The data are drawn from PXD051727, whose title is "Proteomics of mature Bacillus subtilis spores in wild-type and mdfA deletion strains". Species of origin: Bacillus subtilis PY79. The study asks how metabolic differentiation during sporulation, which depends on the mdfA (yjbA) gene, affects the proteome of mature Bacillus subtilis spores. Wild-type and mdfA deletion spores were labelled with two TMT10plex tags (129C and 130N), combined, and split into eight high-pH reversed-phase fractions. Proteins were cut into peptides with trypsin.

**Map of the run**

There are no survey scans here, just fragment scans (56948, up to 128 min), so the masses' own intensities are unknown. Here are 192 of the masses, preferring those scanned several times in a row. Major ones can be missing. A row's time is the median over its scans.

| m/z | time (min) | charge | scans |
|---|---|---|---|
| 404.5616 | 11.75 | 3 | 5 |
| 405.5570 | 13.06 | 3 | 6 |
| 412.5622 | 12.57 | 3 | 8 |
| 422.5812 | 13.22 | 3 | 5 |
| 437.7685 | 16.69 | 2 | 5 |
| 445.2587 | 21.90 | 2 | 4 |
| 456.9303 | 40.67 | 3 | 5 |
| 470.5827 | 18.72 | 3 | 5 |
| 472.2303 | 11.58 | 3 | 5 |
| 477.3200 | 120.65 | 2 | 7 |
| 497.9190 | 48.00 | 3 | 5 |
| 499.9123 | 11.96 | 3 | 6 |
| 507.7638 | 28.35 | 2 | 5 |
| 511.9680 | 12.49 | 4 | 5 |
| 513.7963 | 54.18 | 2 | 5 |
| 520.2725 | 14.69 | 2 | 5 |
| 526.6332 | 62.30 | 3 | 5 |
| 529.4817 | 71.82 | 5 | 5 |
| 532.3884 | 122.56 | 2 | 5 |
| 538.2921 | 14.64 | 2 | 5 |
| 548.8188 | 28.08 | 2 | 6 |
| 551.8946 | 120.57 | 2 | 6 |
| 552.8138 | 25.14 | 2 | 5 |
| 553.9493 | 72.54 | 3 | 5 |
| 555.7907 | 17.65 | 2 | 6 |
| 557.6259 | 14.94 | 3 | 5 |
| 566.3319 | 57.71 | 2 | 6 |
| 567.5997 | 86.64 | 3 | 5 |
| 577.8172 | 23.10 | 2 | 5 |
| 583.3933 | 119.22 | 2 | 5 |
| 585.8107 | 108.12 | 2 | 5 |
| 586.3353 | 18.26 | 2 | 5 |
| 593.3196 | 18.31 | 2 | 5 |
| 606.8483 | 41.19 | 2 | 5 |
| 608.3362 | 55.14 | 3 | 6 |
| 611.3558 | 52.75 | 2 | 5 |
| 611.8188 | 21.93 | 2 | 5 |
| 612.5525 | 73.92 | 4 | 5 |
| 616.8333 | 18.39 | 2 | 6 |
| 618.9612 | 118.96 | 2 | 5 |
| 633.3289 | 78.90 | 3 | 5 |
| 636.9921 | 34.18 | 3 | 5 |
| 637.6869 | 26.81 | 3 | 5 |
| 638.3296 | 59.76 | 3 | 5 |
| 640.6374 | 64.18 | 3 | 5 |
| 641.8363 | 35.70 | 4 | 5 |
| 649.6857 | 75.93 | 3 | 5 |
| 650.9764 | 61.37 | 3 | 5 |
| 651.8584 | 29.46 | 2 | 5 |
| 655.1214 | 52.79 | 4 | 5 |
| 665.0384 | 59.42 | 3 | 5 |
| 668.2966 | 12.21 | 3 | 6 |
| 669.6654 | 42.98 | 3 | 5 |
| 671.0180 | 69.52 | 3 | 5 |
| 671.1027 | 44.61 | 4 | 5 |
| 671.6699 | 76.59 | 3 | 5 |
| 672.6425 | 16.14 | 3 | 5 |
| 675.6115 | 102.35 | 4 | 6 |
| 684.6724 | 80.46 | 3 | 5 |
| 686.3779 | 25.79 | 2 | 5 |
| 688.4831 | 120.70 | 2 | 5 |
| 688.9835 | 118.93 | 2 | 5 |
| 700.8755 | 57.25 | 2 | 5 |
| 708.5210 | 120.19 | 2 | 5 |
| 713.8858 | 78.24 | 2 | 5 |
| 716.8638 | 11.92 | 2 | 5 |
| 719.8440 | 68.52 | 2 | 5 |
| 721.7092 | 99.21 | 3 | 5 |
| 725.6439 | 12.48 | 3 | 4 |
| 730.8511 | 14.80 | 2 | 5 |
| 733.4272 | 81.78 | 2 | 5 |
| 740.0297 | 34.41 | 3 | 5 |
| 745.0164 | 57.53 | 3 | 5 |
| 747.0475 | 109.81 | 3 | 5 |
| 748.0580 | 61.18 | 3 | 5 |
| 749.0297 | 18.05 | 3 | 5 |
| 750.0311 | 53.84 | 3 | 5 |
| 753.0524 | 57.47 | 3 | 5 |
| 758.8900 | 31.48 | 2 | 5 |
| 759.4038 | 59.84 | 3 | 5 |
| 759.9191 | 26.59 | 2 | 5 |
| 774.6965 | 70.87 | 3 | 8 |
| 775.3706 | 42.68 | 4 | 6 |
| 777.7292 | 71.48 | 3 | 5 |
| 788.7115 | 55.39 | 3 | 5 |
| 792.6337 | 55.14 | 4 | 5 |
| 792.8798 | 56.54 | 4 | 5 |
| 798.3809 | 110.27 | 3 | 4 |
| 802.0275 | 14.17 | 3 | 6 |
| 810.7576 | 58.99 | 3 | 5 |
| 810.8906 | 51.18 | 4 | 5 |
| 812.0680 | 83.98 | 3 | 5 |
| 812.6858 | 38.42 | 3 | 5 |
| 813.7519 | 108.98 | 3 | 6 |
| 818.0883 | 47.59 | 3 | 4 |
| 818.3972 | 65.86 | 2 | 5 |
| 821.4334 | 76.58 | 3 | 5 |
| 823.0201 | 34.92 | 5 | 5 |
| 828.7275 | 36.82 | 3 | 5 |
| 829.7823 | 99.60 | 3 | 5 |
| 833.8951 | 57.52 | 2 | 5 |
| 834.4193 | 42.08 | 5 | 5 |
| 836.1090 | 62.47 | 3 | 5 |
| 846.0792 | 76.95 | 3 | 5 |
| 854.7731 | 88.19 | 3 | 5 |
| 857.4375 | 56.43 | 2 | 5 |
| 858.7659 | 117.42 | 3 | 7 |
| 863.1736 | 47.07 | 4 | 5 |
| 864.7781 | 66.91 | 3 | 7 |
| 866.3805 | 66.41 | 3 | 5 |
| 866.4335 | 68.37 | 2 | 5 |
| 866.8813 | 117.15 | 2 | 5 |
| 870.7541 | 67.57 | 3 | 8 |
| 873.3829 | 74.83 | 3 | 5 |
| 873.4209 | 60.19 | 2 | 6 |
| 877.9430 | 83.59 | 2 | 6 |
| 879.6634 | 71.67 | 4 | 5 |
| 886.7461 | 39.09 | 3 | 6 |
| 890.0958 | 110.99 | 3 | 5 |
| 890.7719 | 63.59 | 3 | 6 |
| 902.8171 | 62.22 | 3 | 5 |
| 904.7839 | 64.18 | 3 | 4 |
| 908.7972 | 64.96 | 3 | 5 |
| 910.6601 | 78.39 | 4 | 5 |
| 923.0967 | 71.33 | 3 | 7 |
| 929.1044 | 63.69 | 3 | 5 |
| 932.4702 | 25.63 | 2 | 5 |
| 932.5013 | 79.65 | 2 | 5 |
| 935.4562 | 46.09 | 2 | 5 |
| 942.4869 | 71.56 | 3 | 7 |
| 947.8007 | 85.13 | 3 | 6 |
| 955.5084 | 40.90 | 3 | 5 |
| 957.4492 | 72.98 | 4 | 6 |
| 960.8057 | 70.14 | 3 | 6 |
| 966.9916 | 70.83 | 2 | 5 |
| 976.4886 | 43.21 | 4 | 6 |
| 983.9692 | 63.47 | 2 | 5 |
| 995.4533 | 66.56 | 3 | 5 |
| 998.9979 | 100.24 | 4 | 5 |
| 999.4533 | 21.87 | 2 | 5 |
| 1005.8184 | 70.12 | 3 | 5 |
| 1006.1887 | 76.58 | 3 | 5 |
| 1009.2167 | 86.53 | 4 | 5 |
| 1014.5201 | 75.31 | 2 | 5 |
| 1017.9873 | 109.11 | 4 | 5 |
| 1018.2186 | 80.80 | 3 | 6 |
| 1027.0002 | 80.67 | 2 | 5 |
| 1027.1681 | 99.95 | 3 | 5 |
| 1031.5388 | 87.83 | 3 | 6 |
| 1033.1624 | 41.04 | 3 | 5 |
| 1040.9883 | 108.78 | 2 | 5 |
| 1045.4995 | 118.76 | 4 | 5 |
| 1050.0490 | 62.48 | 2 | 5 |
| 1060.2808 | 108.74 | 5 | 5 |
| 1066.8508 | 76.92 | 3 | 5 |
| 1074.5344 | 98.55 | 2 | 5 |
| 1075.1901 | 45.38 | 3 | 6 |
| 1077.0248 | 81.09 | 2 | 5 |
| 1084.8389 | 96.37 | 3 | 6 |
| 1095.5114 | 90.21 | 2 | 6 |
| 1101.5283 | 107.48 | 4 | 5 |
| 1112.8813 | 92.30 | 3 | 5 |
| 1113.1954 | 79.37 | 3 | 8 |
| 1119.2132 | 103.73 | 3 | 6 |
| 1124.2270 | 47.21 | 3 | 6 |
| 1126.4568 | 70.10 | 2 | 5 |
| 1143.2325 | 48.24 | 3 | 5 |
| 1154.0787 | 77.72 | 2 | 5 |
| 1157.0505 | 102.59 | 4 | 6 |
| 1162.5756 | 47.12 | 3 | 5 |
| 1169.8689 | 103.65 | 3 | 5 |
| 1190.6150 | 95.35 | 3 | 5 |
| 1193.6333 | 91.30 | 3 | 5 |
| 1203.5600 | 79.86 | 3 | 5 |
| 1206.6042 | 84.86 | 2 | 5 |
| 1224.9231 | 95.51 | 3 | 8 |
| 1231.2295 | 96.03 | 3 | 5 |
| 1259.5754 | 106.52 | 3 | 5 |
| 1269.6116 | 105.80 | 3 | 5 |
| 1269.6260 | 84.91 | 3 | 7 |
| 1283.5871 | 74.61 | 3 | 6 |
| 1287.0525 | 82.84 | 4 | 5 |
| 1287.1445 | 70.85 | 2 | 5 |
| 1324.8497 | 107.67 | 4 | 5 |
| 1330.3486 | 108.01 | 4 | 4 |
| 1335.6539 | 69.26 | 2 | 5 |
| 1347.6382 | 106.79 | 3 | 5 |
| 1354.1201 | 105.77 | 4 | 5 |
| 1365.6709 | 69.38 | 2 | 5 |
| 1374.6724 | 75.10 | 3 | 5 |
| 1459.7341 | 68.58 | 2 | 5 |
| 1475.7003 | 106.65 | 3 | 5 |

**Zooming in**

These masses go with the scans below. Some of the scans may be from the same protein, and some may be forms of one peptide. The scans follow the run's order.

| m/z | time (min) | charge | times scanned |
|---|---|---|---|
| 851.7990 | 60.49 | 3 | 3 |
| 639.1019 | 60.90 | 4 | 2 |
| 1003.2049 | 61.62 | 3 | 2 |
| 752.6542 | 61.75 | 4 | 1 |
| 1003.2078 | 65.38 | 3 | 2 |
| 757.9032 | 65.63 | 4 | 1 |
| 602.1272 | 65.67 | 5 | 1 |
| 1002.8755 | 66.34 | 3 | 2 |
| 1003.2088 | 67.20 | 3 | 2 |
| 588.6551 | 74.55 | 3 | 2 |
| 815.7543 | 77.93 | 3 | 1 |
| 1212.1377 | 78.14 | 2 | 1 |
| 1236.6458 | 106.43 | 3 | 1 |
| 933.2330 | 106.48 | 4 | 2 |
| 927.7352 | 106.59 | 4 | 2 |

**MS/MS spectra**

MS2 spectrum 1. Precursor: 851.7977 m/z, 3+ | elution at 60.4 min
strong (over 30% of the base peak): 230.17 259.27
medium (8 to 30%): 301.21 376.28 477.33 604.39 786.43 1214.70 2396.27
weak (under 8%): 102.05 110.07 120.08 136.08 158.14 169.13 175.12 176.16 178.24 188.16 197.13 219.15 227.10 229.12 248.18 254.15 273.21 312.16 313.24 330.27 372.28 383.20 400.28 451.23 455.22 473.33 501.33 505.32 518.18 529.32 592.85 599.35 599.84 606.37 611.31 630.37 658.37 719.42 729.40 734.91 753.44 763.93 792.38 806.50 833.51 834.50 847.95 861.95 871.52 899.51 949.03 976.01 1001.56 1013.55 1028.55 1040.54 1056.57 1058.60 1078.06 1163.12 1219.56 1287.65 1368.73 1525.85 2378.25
Match: (+229.16)-AVEEAGIEPVDRPEIDVEK(+229.16)
Confidence: 99%
From: Trigger factor (tig, P80698)
Assigned peaks: 230.17 = whole tag, 376.28 = y1, 786.43 = b6, 301.21 = b1, 1214.70 = y8, 604.39 = y3, 1028.55 = b8, 658.37 = b4, 1525.85 = y11, 1058.60 = y7, 529.32 = b3, 899.51 = b7, 273.21 = a1, 400.28 = b2, 505.32 = y2, 729.40 = b5, 372.28 = a2, 719.42 = y4, 501.33 = a3, 871.52 = a7, 630.37 = a4, 455.22 = PEID internal, 102.05 = immonium E, 312.16 = PVD internal, 383.20 = RPE internal

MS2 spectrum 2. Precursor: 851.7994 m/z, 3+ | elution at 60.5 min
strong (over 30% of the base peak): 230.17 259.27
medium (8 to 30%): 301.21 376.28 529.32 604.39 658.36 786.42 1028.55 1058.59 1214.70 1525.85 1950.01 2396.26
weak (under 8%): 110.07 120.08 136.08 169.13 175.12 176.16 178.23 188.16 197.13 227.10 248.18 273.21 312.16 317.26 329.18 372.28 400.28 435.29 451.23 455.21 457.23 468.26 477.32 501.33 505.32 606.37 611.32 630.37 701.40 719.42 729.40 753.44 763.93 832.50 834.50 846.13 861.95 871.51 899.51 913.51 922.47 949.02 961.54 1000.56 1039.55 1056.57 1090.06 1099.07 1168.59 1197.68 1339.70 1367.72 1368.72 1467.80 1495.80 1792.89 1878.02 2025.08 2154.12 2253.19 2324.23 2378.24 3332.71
The same precursor as scan 1 and at about the same time. The peaks in common include that scan's b8, y1, y2, y3, y4, y7, y8 and y11.
Match: (+229.16)-AVEEAGIEPVDRPEIDVEK(+229.16)
Confidence: 99%
From: Trigger factor (tig, P80698)
Assigned peaks: 230.17 = whole tag, 786.42 = b6, 1214.70 = y8, 376.28 = y1, 301.21 = b1, 1525.85 = y11, 1950.01 = b16, 1028.55 = b8, 604.39 = y3, 1058.59 = y7, 658.36 = b4, 529.32 = b3, 400.28 = b2, 899.51 = b7, 273.21 = a1, 729.40 = b5, 2253.19 = y18, 719.42 = y4, 2025.08 = y16, 505.32 = y2, 2154.12 = y17, 1197.68 = y8-NH3, 630.37 = a4, 832.50 = y5, 372.28 = a2, 871.51 = a7, 455.21 = PEID internal, 227.10 = EP internal, 501.33 = a3, 1339.70 = b11, 169.13 = PV-CO internal, 1495.80 = b12, 1000.56 = a8, 961.54 = y6, 312.16 = PVD internal, 197.13 = PV internal, 1878.02 = y15-H2O, 701.40 = y4-H2O, 468.26 = PVDR internal, 457.23 = EIDV internal, 1467.80 = a12, 846.13 = parent-NH3^3+

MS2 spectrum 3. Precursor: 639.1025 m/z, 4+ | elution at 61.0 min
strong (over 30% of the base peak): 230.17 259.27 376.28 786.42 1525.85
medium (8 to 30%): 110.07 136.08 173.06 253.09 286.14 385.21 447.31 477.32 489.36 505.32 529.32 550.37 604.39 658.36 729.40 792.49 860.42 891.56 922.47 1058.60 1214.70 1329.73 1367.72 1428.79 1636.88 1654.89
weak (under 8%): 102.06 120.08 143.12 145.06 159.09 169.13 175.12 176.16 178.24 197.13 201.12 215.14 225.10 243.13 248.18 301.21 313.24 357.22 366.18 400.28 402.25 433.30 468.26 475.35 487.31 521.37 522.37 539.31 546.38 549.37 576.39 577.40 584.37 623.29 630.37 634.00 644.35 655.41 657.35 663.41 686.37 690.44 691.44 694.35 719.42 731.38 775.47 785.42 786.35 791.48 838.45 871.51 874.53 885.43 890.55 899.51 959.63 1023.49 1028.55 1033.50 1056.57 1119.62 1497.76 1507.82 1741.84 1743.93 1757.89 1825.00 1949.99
The same neutral mass as scan 2, at another charge. The peaks in common include that scan's b8, y1, y2, y3, y4, y7, y8 and y11.
Match: (+229.16)-AVEEAGIEPVDRPEIDVEK(+229.16)
Confidence: 99%
From: Trigger factor (tig, P80698)
Assigned peaks: 1525.85 = y11, 786.42 = b6, 376.28 = y1, 230.17 = whole tag, 658.36 = b4, 1654.89 = y12, 729.40 = b5, 529.32 = b3, 505.32 = y2, 1214.70 = y8, 1636.88 = y12-H2O, 604.39 = y3, 1058.60 = y7, 1329.73 = y9, 1428.79 = y10, 102.06 = immonium E, 899.51 = b7, 400.28 = b2, 301.21 = b1, 719.42 = y4, 1825.00 = y14, 1028.55 = b8, 630.37 = a4, 169.13 = PV-CO internal, 871.51 = a7, 694.35 = PVDRPE internal, 487.31 = y2-H2O, 243.13 = IE internal, 215.14 = IE-CO internal, 197.13 = PV internal, 468.26 = PVDR internal

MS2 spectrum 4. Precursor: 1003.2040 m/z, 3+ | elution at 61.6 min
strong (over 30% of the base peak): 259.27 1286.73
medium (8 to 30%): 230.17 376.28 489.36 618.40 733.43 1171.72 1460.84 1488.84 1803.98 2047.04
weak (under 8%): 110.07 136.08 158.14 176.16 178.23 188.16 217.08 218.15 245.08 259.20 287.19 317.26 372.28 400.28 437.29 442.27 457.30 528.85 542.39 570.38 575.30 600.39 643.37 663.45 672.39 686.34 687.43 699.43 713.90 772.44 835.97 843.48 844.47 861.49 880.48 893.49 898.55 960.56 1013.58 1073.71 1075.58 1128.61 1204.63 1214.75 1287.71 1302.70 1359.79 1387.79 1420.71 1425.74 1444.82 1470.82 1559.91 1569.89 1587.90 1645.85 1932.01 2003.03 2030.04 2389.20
Match: (+229.16)-GLGIEK(+229.16)DDTTVTDEDVQN(+0.98)ELK(+229.16)
Confidence: 99%
From: Trigger factor (tig, P80698)
Assigned peaks: 1286.73 = b8, 618.40 = y3, 230.17 = whole tag, 733.43 = y4, 376.28 = y1, 1171.72 = b7, 1803.98 = b13, 489.36 = y2, 1488.84 = b10, 1460.84 = a10, 1470.82 = b10-H2O, 1387.79 = b9, 1559.91 = a11, 457.30 = b3, 861.49 = y5, 1587.90 = b11, 960.56 = y6, 699.43 = b5, 844.47 = y5-NH3, 287.19 = b1, 570.38 = b4, 400.28 = b2, 372.28 = a2, 2030.04 = b15-H2O, 600.39 = y3-H2O, 542.39 = a4, 1204.63 = y8, 1359.79 = a9, 1569.89 = b11-H2O, 1420.71 = y10, 217.08 = DT internal, 893.49 = b13-H2O^2+, 1075.58 = y7, 528.85 = b6^2+, 245.08 = DE internal, 259.20 = a1, 835.97 = b12-H2O^2+, 843.48 = y5-H2O

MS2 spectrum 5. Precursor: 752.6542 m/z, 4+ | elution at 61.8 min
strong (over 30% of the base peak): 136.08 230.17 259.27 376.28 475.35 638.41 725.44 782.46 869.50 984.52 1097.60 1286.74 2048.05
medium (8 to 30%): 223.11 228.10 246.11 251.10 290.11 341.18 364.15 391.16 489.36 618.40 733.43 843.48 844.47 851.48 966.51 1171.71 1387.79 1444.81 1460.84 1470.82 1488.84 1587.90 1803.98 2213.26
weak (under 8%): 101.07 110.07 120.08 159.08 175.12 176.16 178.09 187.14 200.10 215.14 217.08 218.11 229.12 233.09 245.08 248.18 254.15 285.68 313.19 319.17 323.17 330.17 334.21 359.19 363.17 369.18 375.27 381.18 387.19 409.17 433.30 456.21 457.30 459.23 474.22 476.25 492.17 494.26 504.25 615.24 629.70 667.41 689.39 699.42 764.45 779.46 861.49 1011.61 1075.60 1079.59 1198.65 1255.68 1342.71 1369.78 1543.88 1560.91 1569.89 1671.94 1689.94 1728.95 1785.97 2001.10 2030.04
Same neutral mass as scan 4, in a different charge state and at about the same time. Shared peaks include scan 4's b10, b11, b13, y1, y2, y3, y4 and y5.
Match: (+229.16)-GLGIEK(+229.16)DDTTVTDEDVQN(+0.98)ELK(+229.16)
Confidence: 99%
From: Trigger factor (tig, P80698)
Assigned peaks: 376.28 = y1, 2048.05 = b15, 1286.74 = b8, 230.17 = whole tag, 1488.84 = b10, 733.43 = y4, 489.36 = y2, 1470.82 = b10-H2O, 1803.98 = b13, 1587.90 = b11, 618.40 = y3, 1387.79 = b9, 1171.71 = b7, 843.48 = y5-H2O, 844.47 = y5-NH3, 1460.84 = a10, 861.49 = y5, 1569.89 = b11-H2O, 457.30 = b3, 2030.04 = b15-H2O, 1369.78 = b9-H2O, 101.07 = immonium Q, 1785.97 = b13-H2O, 699.42 = b5

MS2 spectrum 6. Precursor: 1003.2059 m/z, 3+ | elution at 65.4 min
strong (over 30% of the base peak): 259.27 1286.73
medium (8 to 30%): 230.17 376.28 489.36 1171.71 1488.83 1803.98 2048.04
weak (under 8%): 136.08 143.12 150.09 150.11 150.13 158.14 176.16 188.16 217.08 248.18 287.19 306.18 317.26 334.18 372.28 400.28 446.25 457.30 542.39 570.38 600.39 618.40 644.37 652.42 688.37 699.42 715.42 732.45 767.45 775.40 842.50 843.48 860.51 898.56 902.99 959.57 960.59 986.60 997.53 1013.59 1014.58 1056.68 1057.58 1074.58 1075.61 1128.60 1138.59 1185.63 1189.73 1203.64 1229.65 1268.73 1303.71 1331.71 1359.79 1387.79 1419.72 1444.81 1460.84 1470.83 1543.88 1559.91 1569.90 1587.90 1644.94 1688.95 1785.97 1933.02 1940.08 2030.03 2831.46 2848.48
Match: (+229.16)-GLGIEK(+229.16)DDTTVTDEDVQNELK(+229.16) via the M+1 peak
Confidence: 90%
From: Trigger factor (tig, P80698)
Assigned peaks: 1286.73 = b8, 2048.04 = b15, 230.17 = whole tag, 376.28 = y1, 1171.71 = b7, 489.36 = y2, 1488.83 = b10, 1803.98 = b13, 732.45 = y4, 1460.84 = a10, 1587.90 = b11, 457.30 = b3, 618.40 = y3, 287.19 = b1, 860.51 = y5, 699.42 = b5, 1470.83 = b10-H2O, 1387.79 = b9, 1203.64 = y8, 843.48 = y5-NH3, 400.28 = b2, 959.57 = y6, 372.28 = a2, 1559.91 = a11, 2030.03 = b15-H2O, 1933.02 = b14, 542.39 = a4, 570.38 = b4, 1419.72 = y10, 1057.58 = y7-NH3, 1688.95 = b12, 600.39 = y3-H2O, 1359.79 = a9, 1569.90 = b11-H2O, 1056.68 = b6, 1268.73 = b8-H2O, 842.50 = y5-H2O, 1185.63 = y8-H2O, 715.42 = y4-NH3, 1785.97 = b13-H2O, 217.08 = DT internal

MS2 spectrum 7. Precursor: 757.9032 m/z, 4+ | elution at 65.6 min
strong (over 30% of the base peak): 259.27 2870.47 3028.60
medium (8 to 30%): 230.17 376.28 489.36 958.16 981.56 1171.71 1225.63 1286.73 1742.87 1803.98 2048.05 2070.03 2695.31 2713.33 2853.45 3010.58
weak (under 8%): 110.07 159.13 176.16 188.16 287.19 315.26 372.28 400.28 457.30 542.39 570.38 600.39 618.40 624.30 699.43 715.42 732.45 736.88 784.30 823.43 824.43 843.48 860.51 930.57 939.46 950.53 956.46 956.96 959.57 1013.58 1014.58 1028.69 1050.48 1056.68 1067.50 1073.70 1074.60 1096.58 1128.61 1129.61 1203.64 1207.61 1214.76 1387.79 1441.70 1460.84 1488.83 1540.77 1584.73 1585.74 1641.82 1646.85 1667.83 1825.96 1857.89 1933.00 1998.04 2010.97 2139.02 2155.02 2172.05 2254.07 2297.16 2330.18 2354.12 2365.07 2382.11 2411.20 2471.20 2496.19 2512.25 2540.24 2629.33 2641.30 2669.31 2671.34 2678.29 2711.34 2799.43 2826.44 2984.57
Relative to scan 4, the neutral mass is about 20.99 Da heavier. Shared peaks include that scan's b7, b8, b9, b10, b13, y1, y2 and y3. Moved by the same mass: that scan's y7 to 1096.58, y8 to 1225.63, y10 to 1441.70.
Match: (+229.16)-GLGIEK(+229.16)DDTTVTDEDVQNELK(+229.16), carrying a sodium ion in place of a proton (+21.982 Da) at an undetermined site
Confidence: 90%
From: Trigger factor (tig, P80698)
Assigned peaks: 3028.60 = parent, 2070.03 = b15, 1286.73 = b8, 230.17 = whole tag, 1225.63 = y8, 1171.71 = b7, 376.28 = y1, 1742.87 = y13, 1803.98 = b13, 489.36 = y2, 1857.89 = y14, 1096.58 = y7, 732.45 = y4, 2540.24 = b19, 2629.33 = y19, 2512.25 = a19, 2411.20 = b18, 457.30 = b3, 959.57 = y6, 2297.16 = b17, 699.43 = b5, 1488.83 = b10, 287.19 = b1, 618.40 = y3, 570.38 = b4, 843.48 = y5-NH3, 1441.70 = y10, 2330.18 = y16, 860.51 = y5, 400.28 = b2, 372.28 = a2, 1387.79 = b9, 1460.84 = a10, 542.39 = a4, 1540.77 = y11, 1207.61 = y8-H2O, 1641.82 = y12, 1056.68 = b6, 600.39 = y3-H2O, 1028.69 = a6, 715.42 = y4-NH3

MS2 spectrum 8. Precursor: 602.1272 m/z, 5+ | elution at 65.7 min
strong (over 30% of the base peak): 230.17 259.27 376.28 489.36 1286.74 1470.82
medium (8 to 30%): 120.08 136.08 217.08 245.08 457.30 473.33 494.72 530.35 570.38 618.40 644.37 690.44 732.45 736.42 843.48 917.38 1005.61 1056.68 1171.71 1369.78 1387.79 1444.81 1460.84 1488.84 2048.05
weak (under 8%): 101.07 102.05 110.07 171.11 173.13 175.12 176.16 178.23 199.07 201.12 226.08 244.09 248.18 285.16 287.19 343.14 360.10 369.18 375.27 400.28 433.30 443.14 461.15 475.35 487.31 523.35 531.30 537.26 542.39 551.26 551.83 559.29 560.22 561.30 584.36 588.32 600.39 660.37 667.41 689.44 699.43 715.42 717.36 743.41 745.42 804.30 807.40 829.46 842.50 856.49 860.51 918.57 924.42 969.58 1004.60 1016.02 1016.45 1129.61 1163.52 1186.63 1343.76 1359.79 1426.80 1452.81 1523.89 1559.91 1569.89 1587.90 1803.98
Compared with scan 5, the neutral mass is about 0.99 Da lighter. Recurring here: that scan's b9, b10, b11, b13, b15, y1, y2 and y3. Shifted by that mass: scan 5's y4 to 732.45, y5 to 860.51.
Match: (+229.16)-GLGIEK(+229.16)DDTTVTDEDVQNELK(+229.16)
Confidence: 99%
From: Trigger factor (tig, P80698)
Assigned peaks: 376.28 = y1, 1286.74 = b8, 489.36 = y2, 1470.82 = b10-H2O, 230.17 = whole tag, 457.30 = b3, 1171.71 = b7, 1488.84 = b10, 1387.79 = b9, 2048.05 = b15, 732.45 = y4, 1369.78 = b9-H2O, 618.40 = y3, 1460.84 = a10, 1056.68 = b6, 570.38 = b4, 217.08 = DT internal, 843.48 = y5-NH3, 245.08 = DE internal, 860.51 = y5, 461.15 = TDED internal, 360.10 = DED internal, 1803.98 = b13, 102.05 = immonium E, 1569.89 = b11-H2O, 1359.79 = a9, 1559.91 = a11, 226.08 = NE-H2O internal, 1587.90 = b11, 717.36 = EK(+229.16)DD internal, 699.43 = b5, 400.28 = b2, 588.32 = K(+229.16)DD internal, 600.39 = y3-H2O, 542.39 = a4, 201.12 = TV internal, 171.11 = LG internal, 715.42 = y4-NH3, 101.07 = immonium Q, 244.09 = NE internal, 173.13 = TV-CO internal, 1016.02 = b15-NH3^2+, 487.31 = EK(+229.16) internal, 287.19 = b1, 842.50 = y5-H2O, 199.07 = DT-H2O internal

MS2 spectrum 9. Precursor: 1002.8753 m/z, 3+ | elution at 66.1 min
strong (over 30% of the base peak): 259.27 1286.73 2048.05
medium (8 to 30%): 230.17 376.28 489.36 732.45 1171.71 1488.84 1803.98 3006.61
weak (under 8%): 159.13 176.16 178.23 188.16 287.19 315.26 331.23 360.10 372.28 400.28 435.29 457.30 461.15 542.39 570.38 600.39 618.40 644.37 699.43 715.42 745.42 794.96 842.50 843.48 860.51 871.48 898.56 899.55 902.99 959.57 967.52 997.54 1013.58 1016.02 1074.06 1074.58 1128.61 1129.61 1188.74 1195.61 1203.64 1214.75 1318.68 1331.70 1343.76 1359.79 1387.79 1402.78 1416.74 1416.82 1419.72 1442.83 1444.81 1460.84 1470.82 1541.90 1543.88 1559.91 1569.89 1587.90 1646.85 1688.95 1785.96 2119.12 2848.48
Same neutral mass as scan 8, at another charge and at about the same time. Shared peaks include scan 8's b11, b13, b15, y1, y2, y3, y4 and y5.
Match: (+229.16)-GLGIEK(+229.16)DDTTVTDEDVQNELK(+229.16)
Confidence: 99%
From: Trigger factor (tig, P80698)
Assigned peaks: 1286.73 = b8, 2048.05 = b15, 230.17 = whole tag, 1171.71 = b7, 376.28 = y1, 1803.98 = b13, 3006.61 = parent, 489.36 = y2, 732.45 = y4, 1488.84 = b10, 618.40 = y3, 959.57 = y6, 1559.91 = a11, 457.30 = b3, 1387.79 = b9, 860.51 = y5, 1460.84 = a10, 1587.90 = b11, 287.19 = b1, 1470.82 = b10-H2O, 372.28 = a2, 400.28 = b2, 843.48 = y5-NH3, 570.38 = b4, 699.43 = b5, 1203.64 = y8, 542.39 = a4, 1688.95 = b12, 1359.79 = a9, 1419.72 = y10, 1569.89 = b11-H2O, 1016.02 = b15-NH3^2+, 461.15 = TDED internal, 600.39 = y3-H2O, 842.50 = y5-H2O, 360.10 = DED internal, 715.42 = y4-NH3, 1318.68 = y9, 1785.96 = b13-H2O, 1074.06 = b16^2+

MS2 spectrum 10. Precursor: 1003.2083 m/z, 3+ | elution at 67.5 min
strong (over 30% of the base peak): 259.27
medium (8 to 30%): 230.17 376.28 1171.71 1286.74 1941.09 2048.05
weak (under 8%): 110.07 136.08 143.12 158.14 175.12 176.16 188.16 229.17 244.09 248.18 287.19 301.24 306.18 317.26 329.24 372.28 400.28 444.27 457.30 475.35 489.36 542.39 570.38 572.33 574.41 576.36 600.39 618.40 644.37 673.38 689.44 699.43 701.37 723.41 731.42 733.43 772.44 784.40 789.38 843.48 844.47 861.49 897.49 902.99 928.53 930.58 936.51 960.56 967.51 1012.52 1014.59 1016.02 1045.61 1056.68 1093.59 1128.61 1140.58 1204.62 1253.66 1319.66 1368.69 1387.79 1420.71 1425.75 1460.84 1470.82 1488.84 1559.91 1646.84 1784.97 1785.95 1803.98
The same precursor as scan 4, but 6 min later. The peaks in common include that scan's y1, y2, y3, y4, y5, y6, y8 and y10.
Match: (+229.16)-GLGIEK(+229.16)DDTTVTDEDVQN(+0.98)ELK(+229.16)
Confidence: 99%
From: Trigger factor (tig, P80698)
Assigned peaks: 230.17 = whole tag, 1286.74 = b8, 376.28 = y1, 2048.05 = b15, 1171.71 = b7, 618.40 = y3, 489.36 = y2, 1803.98 = b13, 1387.79 = b9, 1460.84 = a10, 372.28 = a2, 733.43 = y4, 960.56 = y6, 1470.82 = b10-H2O, 1488.84 = b10, 699.43 = b5, 861.49 = y5, 287.19 = b1, 457.30 = b3, 570.38 = b4, 844.47 = y5-NH3, 542.39 = a4, 1204.62 = y8, 400.28 = b2, 600.39 = y3-H2O, 843.48 = y5-H2O, 1056.68 = b6, 1016.02 = b15-NH3^2+, 1420.71 = y10, 1319.66 = y9

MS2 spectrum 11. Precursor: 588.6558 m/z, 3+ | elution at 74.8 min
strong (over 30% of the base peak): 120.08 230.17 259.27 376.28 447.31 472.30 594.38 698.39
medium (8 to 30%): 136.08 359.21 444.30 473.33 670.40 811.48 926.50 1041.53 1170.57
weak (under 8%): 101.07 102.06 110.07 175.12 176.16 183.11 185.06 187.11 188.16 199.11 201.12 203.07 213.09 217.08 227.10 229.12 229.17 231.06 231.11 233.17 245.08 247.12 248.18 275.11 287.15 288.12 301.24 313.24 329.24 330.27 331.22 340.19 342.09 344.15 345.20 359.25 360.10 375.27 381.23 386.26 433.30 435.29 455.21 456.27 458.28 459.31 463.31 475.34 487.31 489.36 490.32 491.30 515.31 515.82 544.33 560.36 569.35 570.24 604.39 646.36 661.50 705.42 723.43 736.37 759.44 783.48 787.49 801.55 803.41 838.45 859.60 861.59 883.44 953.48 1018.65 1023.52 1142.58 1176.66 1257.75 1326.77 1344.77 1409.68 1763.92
Match: (+229.16)-ELPELDDEFAK(+229.16)
Confidence: 99%
From: Trigger factor (tig, P80698)
Assigned peaks: 376.28 = y1, 698.39 = b4, 447.31 = y2, 472.30 = b2, 230.17 = whole tag, 120.08 = immonium F, 594.38 = y3, 359.21 = b1, 1041.53 = b7, 926.50 = b6, 670.40 = a4, 811.48 = b5, 1170.57 = b8, 444.30 = a2, 245.08 = DE internal, 569.35 = b3, 102.06 = immonium E, 723.43 = y4, 229.12 = LD internal, 838.45 = y5, 953.48 = y6, 231.06 = DD internal, 227.10 = PE internal, 331.22 = a1, 344.15 = LDD internal, 783.48 = a5, 217.08 = DE-CO internal, 1142.58 = a8, 360.10 = DDE internal, 570.24 = PELDD internal, 705.42 = y4-H2O, 203.07 = DD-CO internal, 455.21 = PELD internal, 1023.52 = b7-H2O, 201.12 = LD-CO internal, 359.25 = y1-NH3, 342.09 = DDE-H2O internal, 199.11 = PE-CO internal, 340.19 = LPE internal

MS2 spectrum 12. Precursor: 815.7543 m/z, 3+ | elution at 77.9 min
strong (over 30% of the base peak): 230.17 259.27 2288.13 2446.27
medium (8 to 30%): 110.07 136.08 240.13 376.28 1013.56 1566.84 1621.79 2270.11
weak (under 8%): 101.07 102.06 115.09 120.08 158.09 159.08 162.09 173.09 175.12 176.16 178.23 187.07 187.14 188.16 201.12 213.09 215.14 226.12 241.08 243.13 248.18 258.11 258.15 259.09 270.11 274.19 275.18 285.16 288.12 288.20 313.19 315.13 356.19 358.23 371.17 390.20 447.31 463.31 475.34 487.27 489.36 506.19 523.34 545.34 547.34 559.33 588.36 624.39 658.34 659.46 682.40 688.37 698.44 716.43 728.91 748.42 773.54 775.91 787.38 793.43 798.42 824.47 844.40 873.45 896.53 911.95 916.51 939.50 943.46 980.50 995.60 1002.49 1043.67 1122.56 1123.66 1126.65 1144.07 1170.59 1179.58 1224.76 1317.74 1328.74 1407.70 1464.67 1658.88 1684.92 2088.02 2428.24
Match: (+229.16)-QEGNEGVLTVEVDAETFK(+229.16), carrying a sodium ion in place of a proton (+21.982 Da) at an undetermined site
Confidence: 90%
From: Trigger factor (tig, P80698)
Assigned peaks: 230.17 = whole tag, 376.28 = y1, 1621.79 = b13, 120.08 = immonium F, 2088.02 = y17, 1407.70 = b11, 824.47 = y5, 523.34 = y2, 624.39 = y3, 943.46 = b7, 102.06 = immonium E, 358.23 = b1, 1658.88 = y13, 844.40 = b6, 101.07 = immonium Q, 487.27 = b2, 658.34 = b4, 787.38 = b5, 939.50 = y6

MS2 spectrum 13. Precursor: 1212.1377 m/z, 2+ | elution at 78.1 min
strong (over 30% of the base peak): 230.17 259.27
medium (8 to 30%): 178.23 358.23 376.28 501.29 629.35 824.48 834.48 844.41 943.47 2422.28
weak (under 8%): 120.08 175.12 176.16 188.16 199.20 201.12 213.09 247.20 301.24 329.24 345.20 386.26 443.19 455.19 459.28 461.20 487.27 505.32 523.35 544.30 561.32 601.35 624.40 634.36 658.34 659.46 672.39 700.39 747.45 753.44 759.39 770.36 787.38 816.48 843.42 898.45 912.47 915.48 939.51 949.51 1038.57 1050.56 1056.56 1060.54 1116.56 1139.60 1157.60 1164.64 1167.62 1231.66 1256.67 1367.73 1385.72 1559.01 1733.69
Against scan 12, the neutral mass is about 21.98 Da lighter. Recurring here: scan 12's b5, b6, b7, y1, y2, y3, y5 and y6. Shifted by that mass: that scan's b11 to 1385.72.
Match: (+229.16)-QEGNEGVLTVEVDAETFK(+229.16)
Confidence: 99%
From: Trigger factor (tig, P80698)
Assigned peaks: 230.17 = whole tag, 376.28 = y1, 844.41 = b6, 943.47 = b7, 824.48 = y5, 358.23 = b1, 624.40 = y3, 487.27 = b2, 523.35 = y2, 787.38 = b5, 915.48 = a7, 1056.56 = b8, 658.34 = b4, 939.51 = y6, 753.44 = y4, 459.28 = a2, 1038.57 = y7, 1167.62 = y8, 759.39 = a5, 1157.60 = b9, 1385.72 = b11, 544.30 = b3, 1367.73 = y10, 1139.60 = b9-H2O, 1256.67 = b10, 120.08 = immonium F, 770.36 = b5-NH3

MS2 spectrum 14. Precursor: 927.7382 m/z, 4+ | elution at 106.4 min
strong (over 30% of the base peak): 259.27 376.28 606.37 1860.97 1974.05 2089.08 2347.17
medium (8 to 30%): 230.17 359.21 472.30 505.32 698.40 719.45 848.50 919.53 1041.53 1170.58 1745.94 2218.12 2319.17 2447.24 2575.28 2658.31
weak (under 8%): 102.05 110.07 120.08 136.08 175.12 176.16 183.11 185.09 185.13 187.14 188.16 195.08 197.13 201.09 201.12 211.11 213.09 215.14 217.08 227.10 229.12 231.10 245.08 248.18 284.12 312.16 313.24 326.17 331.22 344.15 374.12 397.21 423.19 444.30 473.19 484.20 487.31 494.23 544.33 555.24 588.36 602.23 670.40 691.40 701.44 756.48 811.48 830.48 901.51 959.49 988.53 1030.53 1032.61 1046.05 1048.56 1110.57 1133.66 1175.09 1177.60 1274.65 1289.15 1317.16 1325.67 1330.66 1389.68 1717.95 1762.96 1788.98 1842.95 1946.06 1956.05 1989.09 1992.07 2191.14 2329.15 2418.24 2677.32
Compared with scan 11, this peptide measures about 1943.98 Da heavier. Recurring here: that scan's b1, b2, b4, b5, b7, b8 and y1.
Match: (+229.16)-ELPELDDEFAK(+229.16)DIDEEVETLAELTEK(+229.16)
Confidence: 99%
From: Trigger factor (tig, P80698)
Assigned peaks: 1860.97 = b12, 2347.17 = b16, 606.37 = y3, 1974.05 = b13, 2089.08 = b14, 376.28 = y1, 2218.12 = b15, 505.32 = y2, 2658.31 = b19-H2O, 472.30 = b2, 1745.94 = b11, 230.17 = whole tag, 719.45 = y4, 2575.28 = b18, 698.40 = b4, 848.50 = y5, 919.53 = y6, 359.21 = b1, 2319.17 = a16, 1041.53 = b7, 1170.58 = b8, 811.48 = b5, 120.08 = immonium F, 2329.15 = b16-H2O, 245.08 = DE internal, 213.09 = ET-H2O internal, 1717.95 = a11, 830.48 = y5-H2O, 215.14 = TL internal, 374.12 = DEE internal, 201.09 = AE internal, 1946.06 = a13, 229.12 = LD internal, 444.30 = a2, 1842.95 = b12-H2O, 544.33 = AK(+229.16)D internal, 201.12 = LD-CO internal, 487.31 = y2-H2O, 701.44 = y4-H2O, 102.05 = immonium E, 187.14 = TL-CO internal, 473.19 = ELDD internal, 901.51 = y6-H2O, 588.36 = y3-H2O, 1956.05 = b13-H2O, 1032.61 = y7, 691.40 = FAK(+229.16)D internal, 331.22 = a1, 217.08 = DE-CO internal, 1133.66 = y8, 231.10 = ET internal, 197.13 = TL-H2O internal, 185.13 = LA internal, 344.15 = LDD internal, 227.10 = PE internal, 670.40 = a4

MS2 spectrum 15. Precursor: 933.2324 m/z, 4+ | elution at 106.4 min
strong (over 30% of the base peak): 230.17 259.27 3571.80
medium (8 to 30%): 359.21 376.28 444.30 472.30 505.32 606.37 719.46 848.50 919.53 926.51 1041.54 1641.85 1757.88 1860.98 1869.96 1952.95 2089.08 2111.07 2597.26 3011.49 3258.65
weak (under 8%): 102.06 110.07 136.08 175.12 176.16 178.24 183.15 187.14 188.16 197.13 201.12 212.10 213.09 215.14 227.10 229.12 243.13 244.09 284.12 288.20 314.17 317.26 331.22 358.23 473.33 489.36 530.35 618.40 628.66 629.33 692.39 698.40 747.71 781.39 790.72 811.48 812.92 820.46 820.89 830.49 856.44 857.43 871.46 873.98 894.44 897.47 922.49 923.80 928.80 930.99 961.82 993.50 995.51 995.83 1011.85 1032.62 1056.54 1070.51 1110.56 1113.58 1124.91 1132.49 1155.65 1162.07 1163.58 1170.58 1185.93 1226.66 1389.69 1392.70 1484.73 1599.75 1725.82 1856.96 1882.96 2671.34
Compared with scan 14, this peptide measures about 21.98 Da heavier. Recurring here: that scan's b14, y1, y2, y3, y4, y5, y6 and y7. Moved by the same mass: that scan's b18 to 2597.26.
Match: (+229.16)-ELPELDDEFAK(+229.16)DIDEEVETLAELTEK(+229.16) + a sodium ion in place of a proton (+21.982 Da) (site open)
Confidence: 90%
From: Trigger factor (tig, P80698)
Assigned peaks: 230.17 = whole tag, 359.21 = b1, 376.28 = y1, 1860.98 = b12, 472.30 = b2, 1641.85 = y12, 3011.49 = b22, 606.37 = y3, 2089.08 = b14, 1869.96 = y14, 719.46 = y4, 919.53 = y6, 1041.54 = b7, 2597.26 = b18, 505.32 = y2, 848.50 = y5, 926.51 = b6, 3258.65 = y24, 444.30 = a2, 1170.58 = b8, 331.22 = a1, 698.40 = b4, 215.14 = TL internal, 692.39 = y10^2+, 227.10 = PE internal, 197.13 = TL-H2O internal, 930.99 = b12^2+, 243.13 = EL internal, 1032.62 = y7, 811.48 = b5, 229.12 = LD internal, 102.06 = immonium E, 922.49 = b12-NH3^2+, 812.92 = y12-NH3^2+, 201.12 = LD-CO internal, 314.17 = LAE internal, 187.14 = TL-CO internal, 830.49 = y5-H2O

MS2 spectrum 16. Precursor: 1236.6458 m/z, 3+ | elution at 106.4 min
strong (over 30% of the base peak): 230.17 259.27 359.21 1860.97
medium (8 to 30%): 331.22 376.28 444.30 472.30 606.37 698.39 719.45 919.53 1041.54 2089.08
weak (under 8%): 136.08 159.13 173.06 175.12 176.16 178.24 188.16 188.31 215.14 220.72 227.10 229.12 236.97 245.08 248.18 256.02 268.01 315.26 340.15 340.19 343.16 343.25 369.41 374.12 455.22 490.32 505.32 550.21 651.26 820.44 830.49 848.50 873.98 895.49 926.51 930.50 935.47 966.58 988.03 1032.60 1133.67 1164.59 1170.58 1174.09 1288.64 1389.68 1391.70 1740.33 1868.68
Same neutral mass as scan 14, in a different charge state and at about the same time. The peaks in common include that scan's b14, y1, y2, y3, y4, y5, y6 and y8.
Match: (+229.16)-ELPELDDEFAK(+229.16)DIDEEVETLAELTEK(+229.16)
Confidence: 99%
From: Trigger factor (tig, P80698)
Assigned peaks: 359.21 = b1, 230.17 = whole tag, 1860.97 = b12, 472.30 = b2, 2089.08 = b14, 376.28 = y1, 444.30 = a2, 606.37 = y3, 919.53 = y6, 331.22 = a1, 1041.54 = b7, 719.45 = y4, 698.39 = b4, 848.50 = y5, 926.51 = b6, 505.32 = y2, 1133.67 = y8, 227.10 = PE internal, 830.49 = y5-H2O, 340.19 = LPE internal, 1170.58 = b8, 1174.09 = b16^2+, 455.22 = PELD internal, 229.12 = LD internal, 374.12 = DEE internal, 245.08 = DE internal, 215.14 = TL internal

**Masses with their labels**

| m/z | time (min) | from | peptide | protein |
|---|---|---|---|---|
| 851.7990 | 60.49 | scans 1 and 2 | (+229.16)-AVEEAGIEPVDRPEIDVEK(+229.16) | tig |
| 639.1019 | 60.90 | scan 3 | (+229.16)-AVEEAGIEPVDRPEIDVEK(+229.16) | tig |
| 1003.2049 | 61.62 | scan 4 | (+229.16)-GLGIEK(+229.16)DDTTVTDEDVQN(+0.98)ELK(+229.16) | tig |
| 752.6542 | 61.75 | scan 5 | (+229.16)-GLGIEK(+229.16)DDTTVTDEDVQN(+0.98)ELK(+229.16) | tig |
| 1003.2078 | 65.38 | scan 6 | (+229.16)-GLGIEK(+229.16)DDTTVTDEDVQNELK(+229.16) via the M+1 peak | tig |
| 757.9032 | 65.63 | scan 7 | (+229.16)-GLGIEK(+229.16)DDTTVTDEDVQNELK(+229.16) plus a sodium ion in place of a proton (+21.982 Da), site not determined | tig |
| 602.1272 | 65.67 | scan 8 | (+229.16)-GLGIEK(+229.16)DDTTVTDEDVQNELK(+229.16) | tig |
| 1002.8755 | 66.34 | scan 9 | (+229.16)-GLGIEK(+229.16)DDTTVTDEDVQNELK(+229.16) | tig |
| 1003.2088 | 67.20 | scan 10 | (+229.16)-GLGIEK(+229.16)DDTTVTDEDVQN(+0.98)ELK(+229.16) | tig |
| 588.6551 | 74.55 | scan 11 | (+229.16)-ELPELDDEFAK(+229.16) | tig |
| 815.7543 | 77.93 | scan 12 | (+229.16)-QEGNEGVLTVEVDAETFK(+229.16), carrying a sodium ion in place of a proton (+21.982 Da) at an undetermined site | tig |
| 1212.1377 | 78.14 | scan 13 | (+229.16)-QEGNEGVLTVEVDAETFK(+229.16) | tig |
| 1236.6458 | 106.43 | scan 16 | (+229.16)-ELPELDDEFAK(+229.16)DIDEEVETLAELTEK(+229.16) | tig |
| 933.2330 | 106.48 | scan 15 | (+229.16)-ELPELDDEFAK(+229.16)DIDEEVETLAELTEK(+229.16) + a sodium ion in place of a proton (+21.982 Da) (site open) | tig |
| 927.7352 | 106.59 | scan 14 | (+229.16)-ELPELDDEFAK(+229.16)DIDEEVETLAELTEK(+229.16) | tig |

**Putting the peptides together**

- Scans 1, 2, 3, 4, 5, 6, 7, 8, 9, 10, 11, 12, 13, 14, 15 and 16: 5 peptides of Trigger factor (tig, P80698). These scans cover residues 8-25, 79-97, 123-143 and 246-271 of its 424 residues.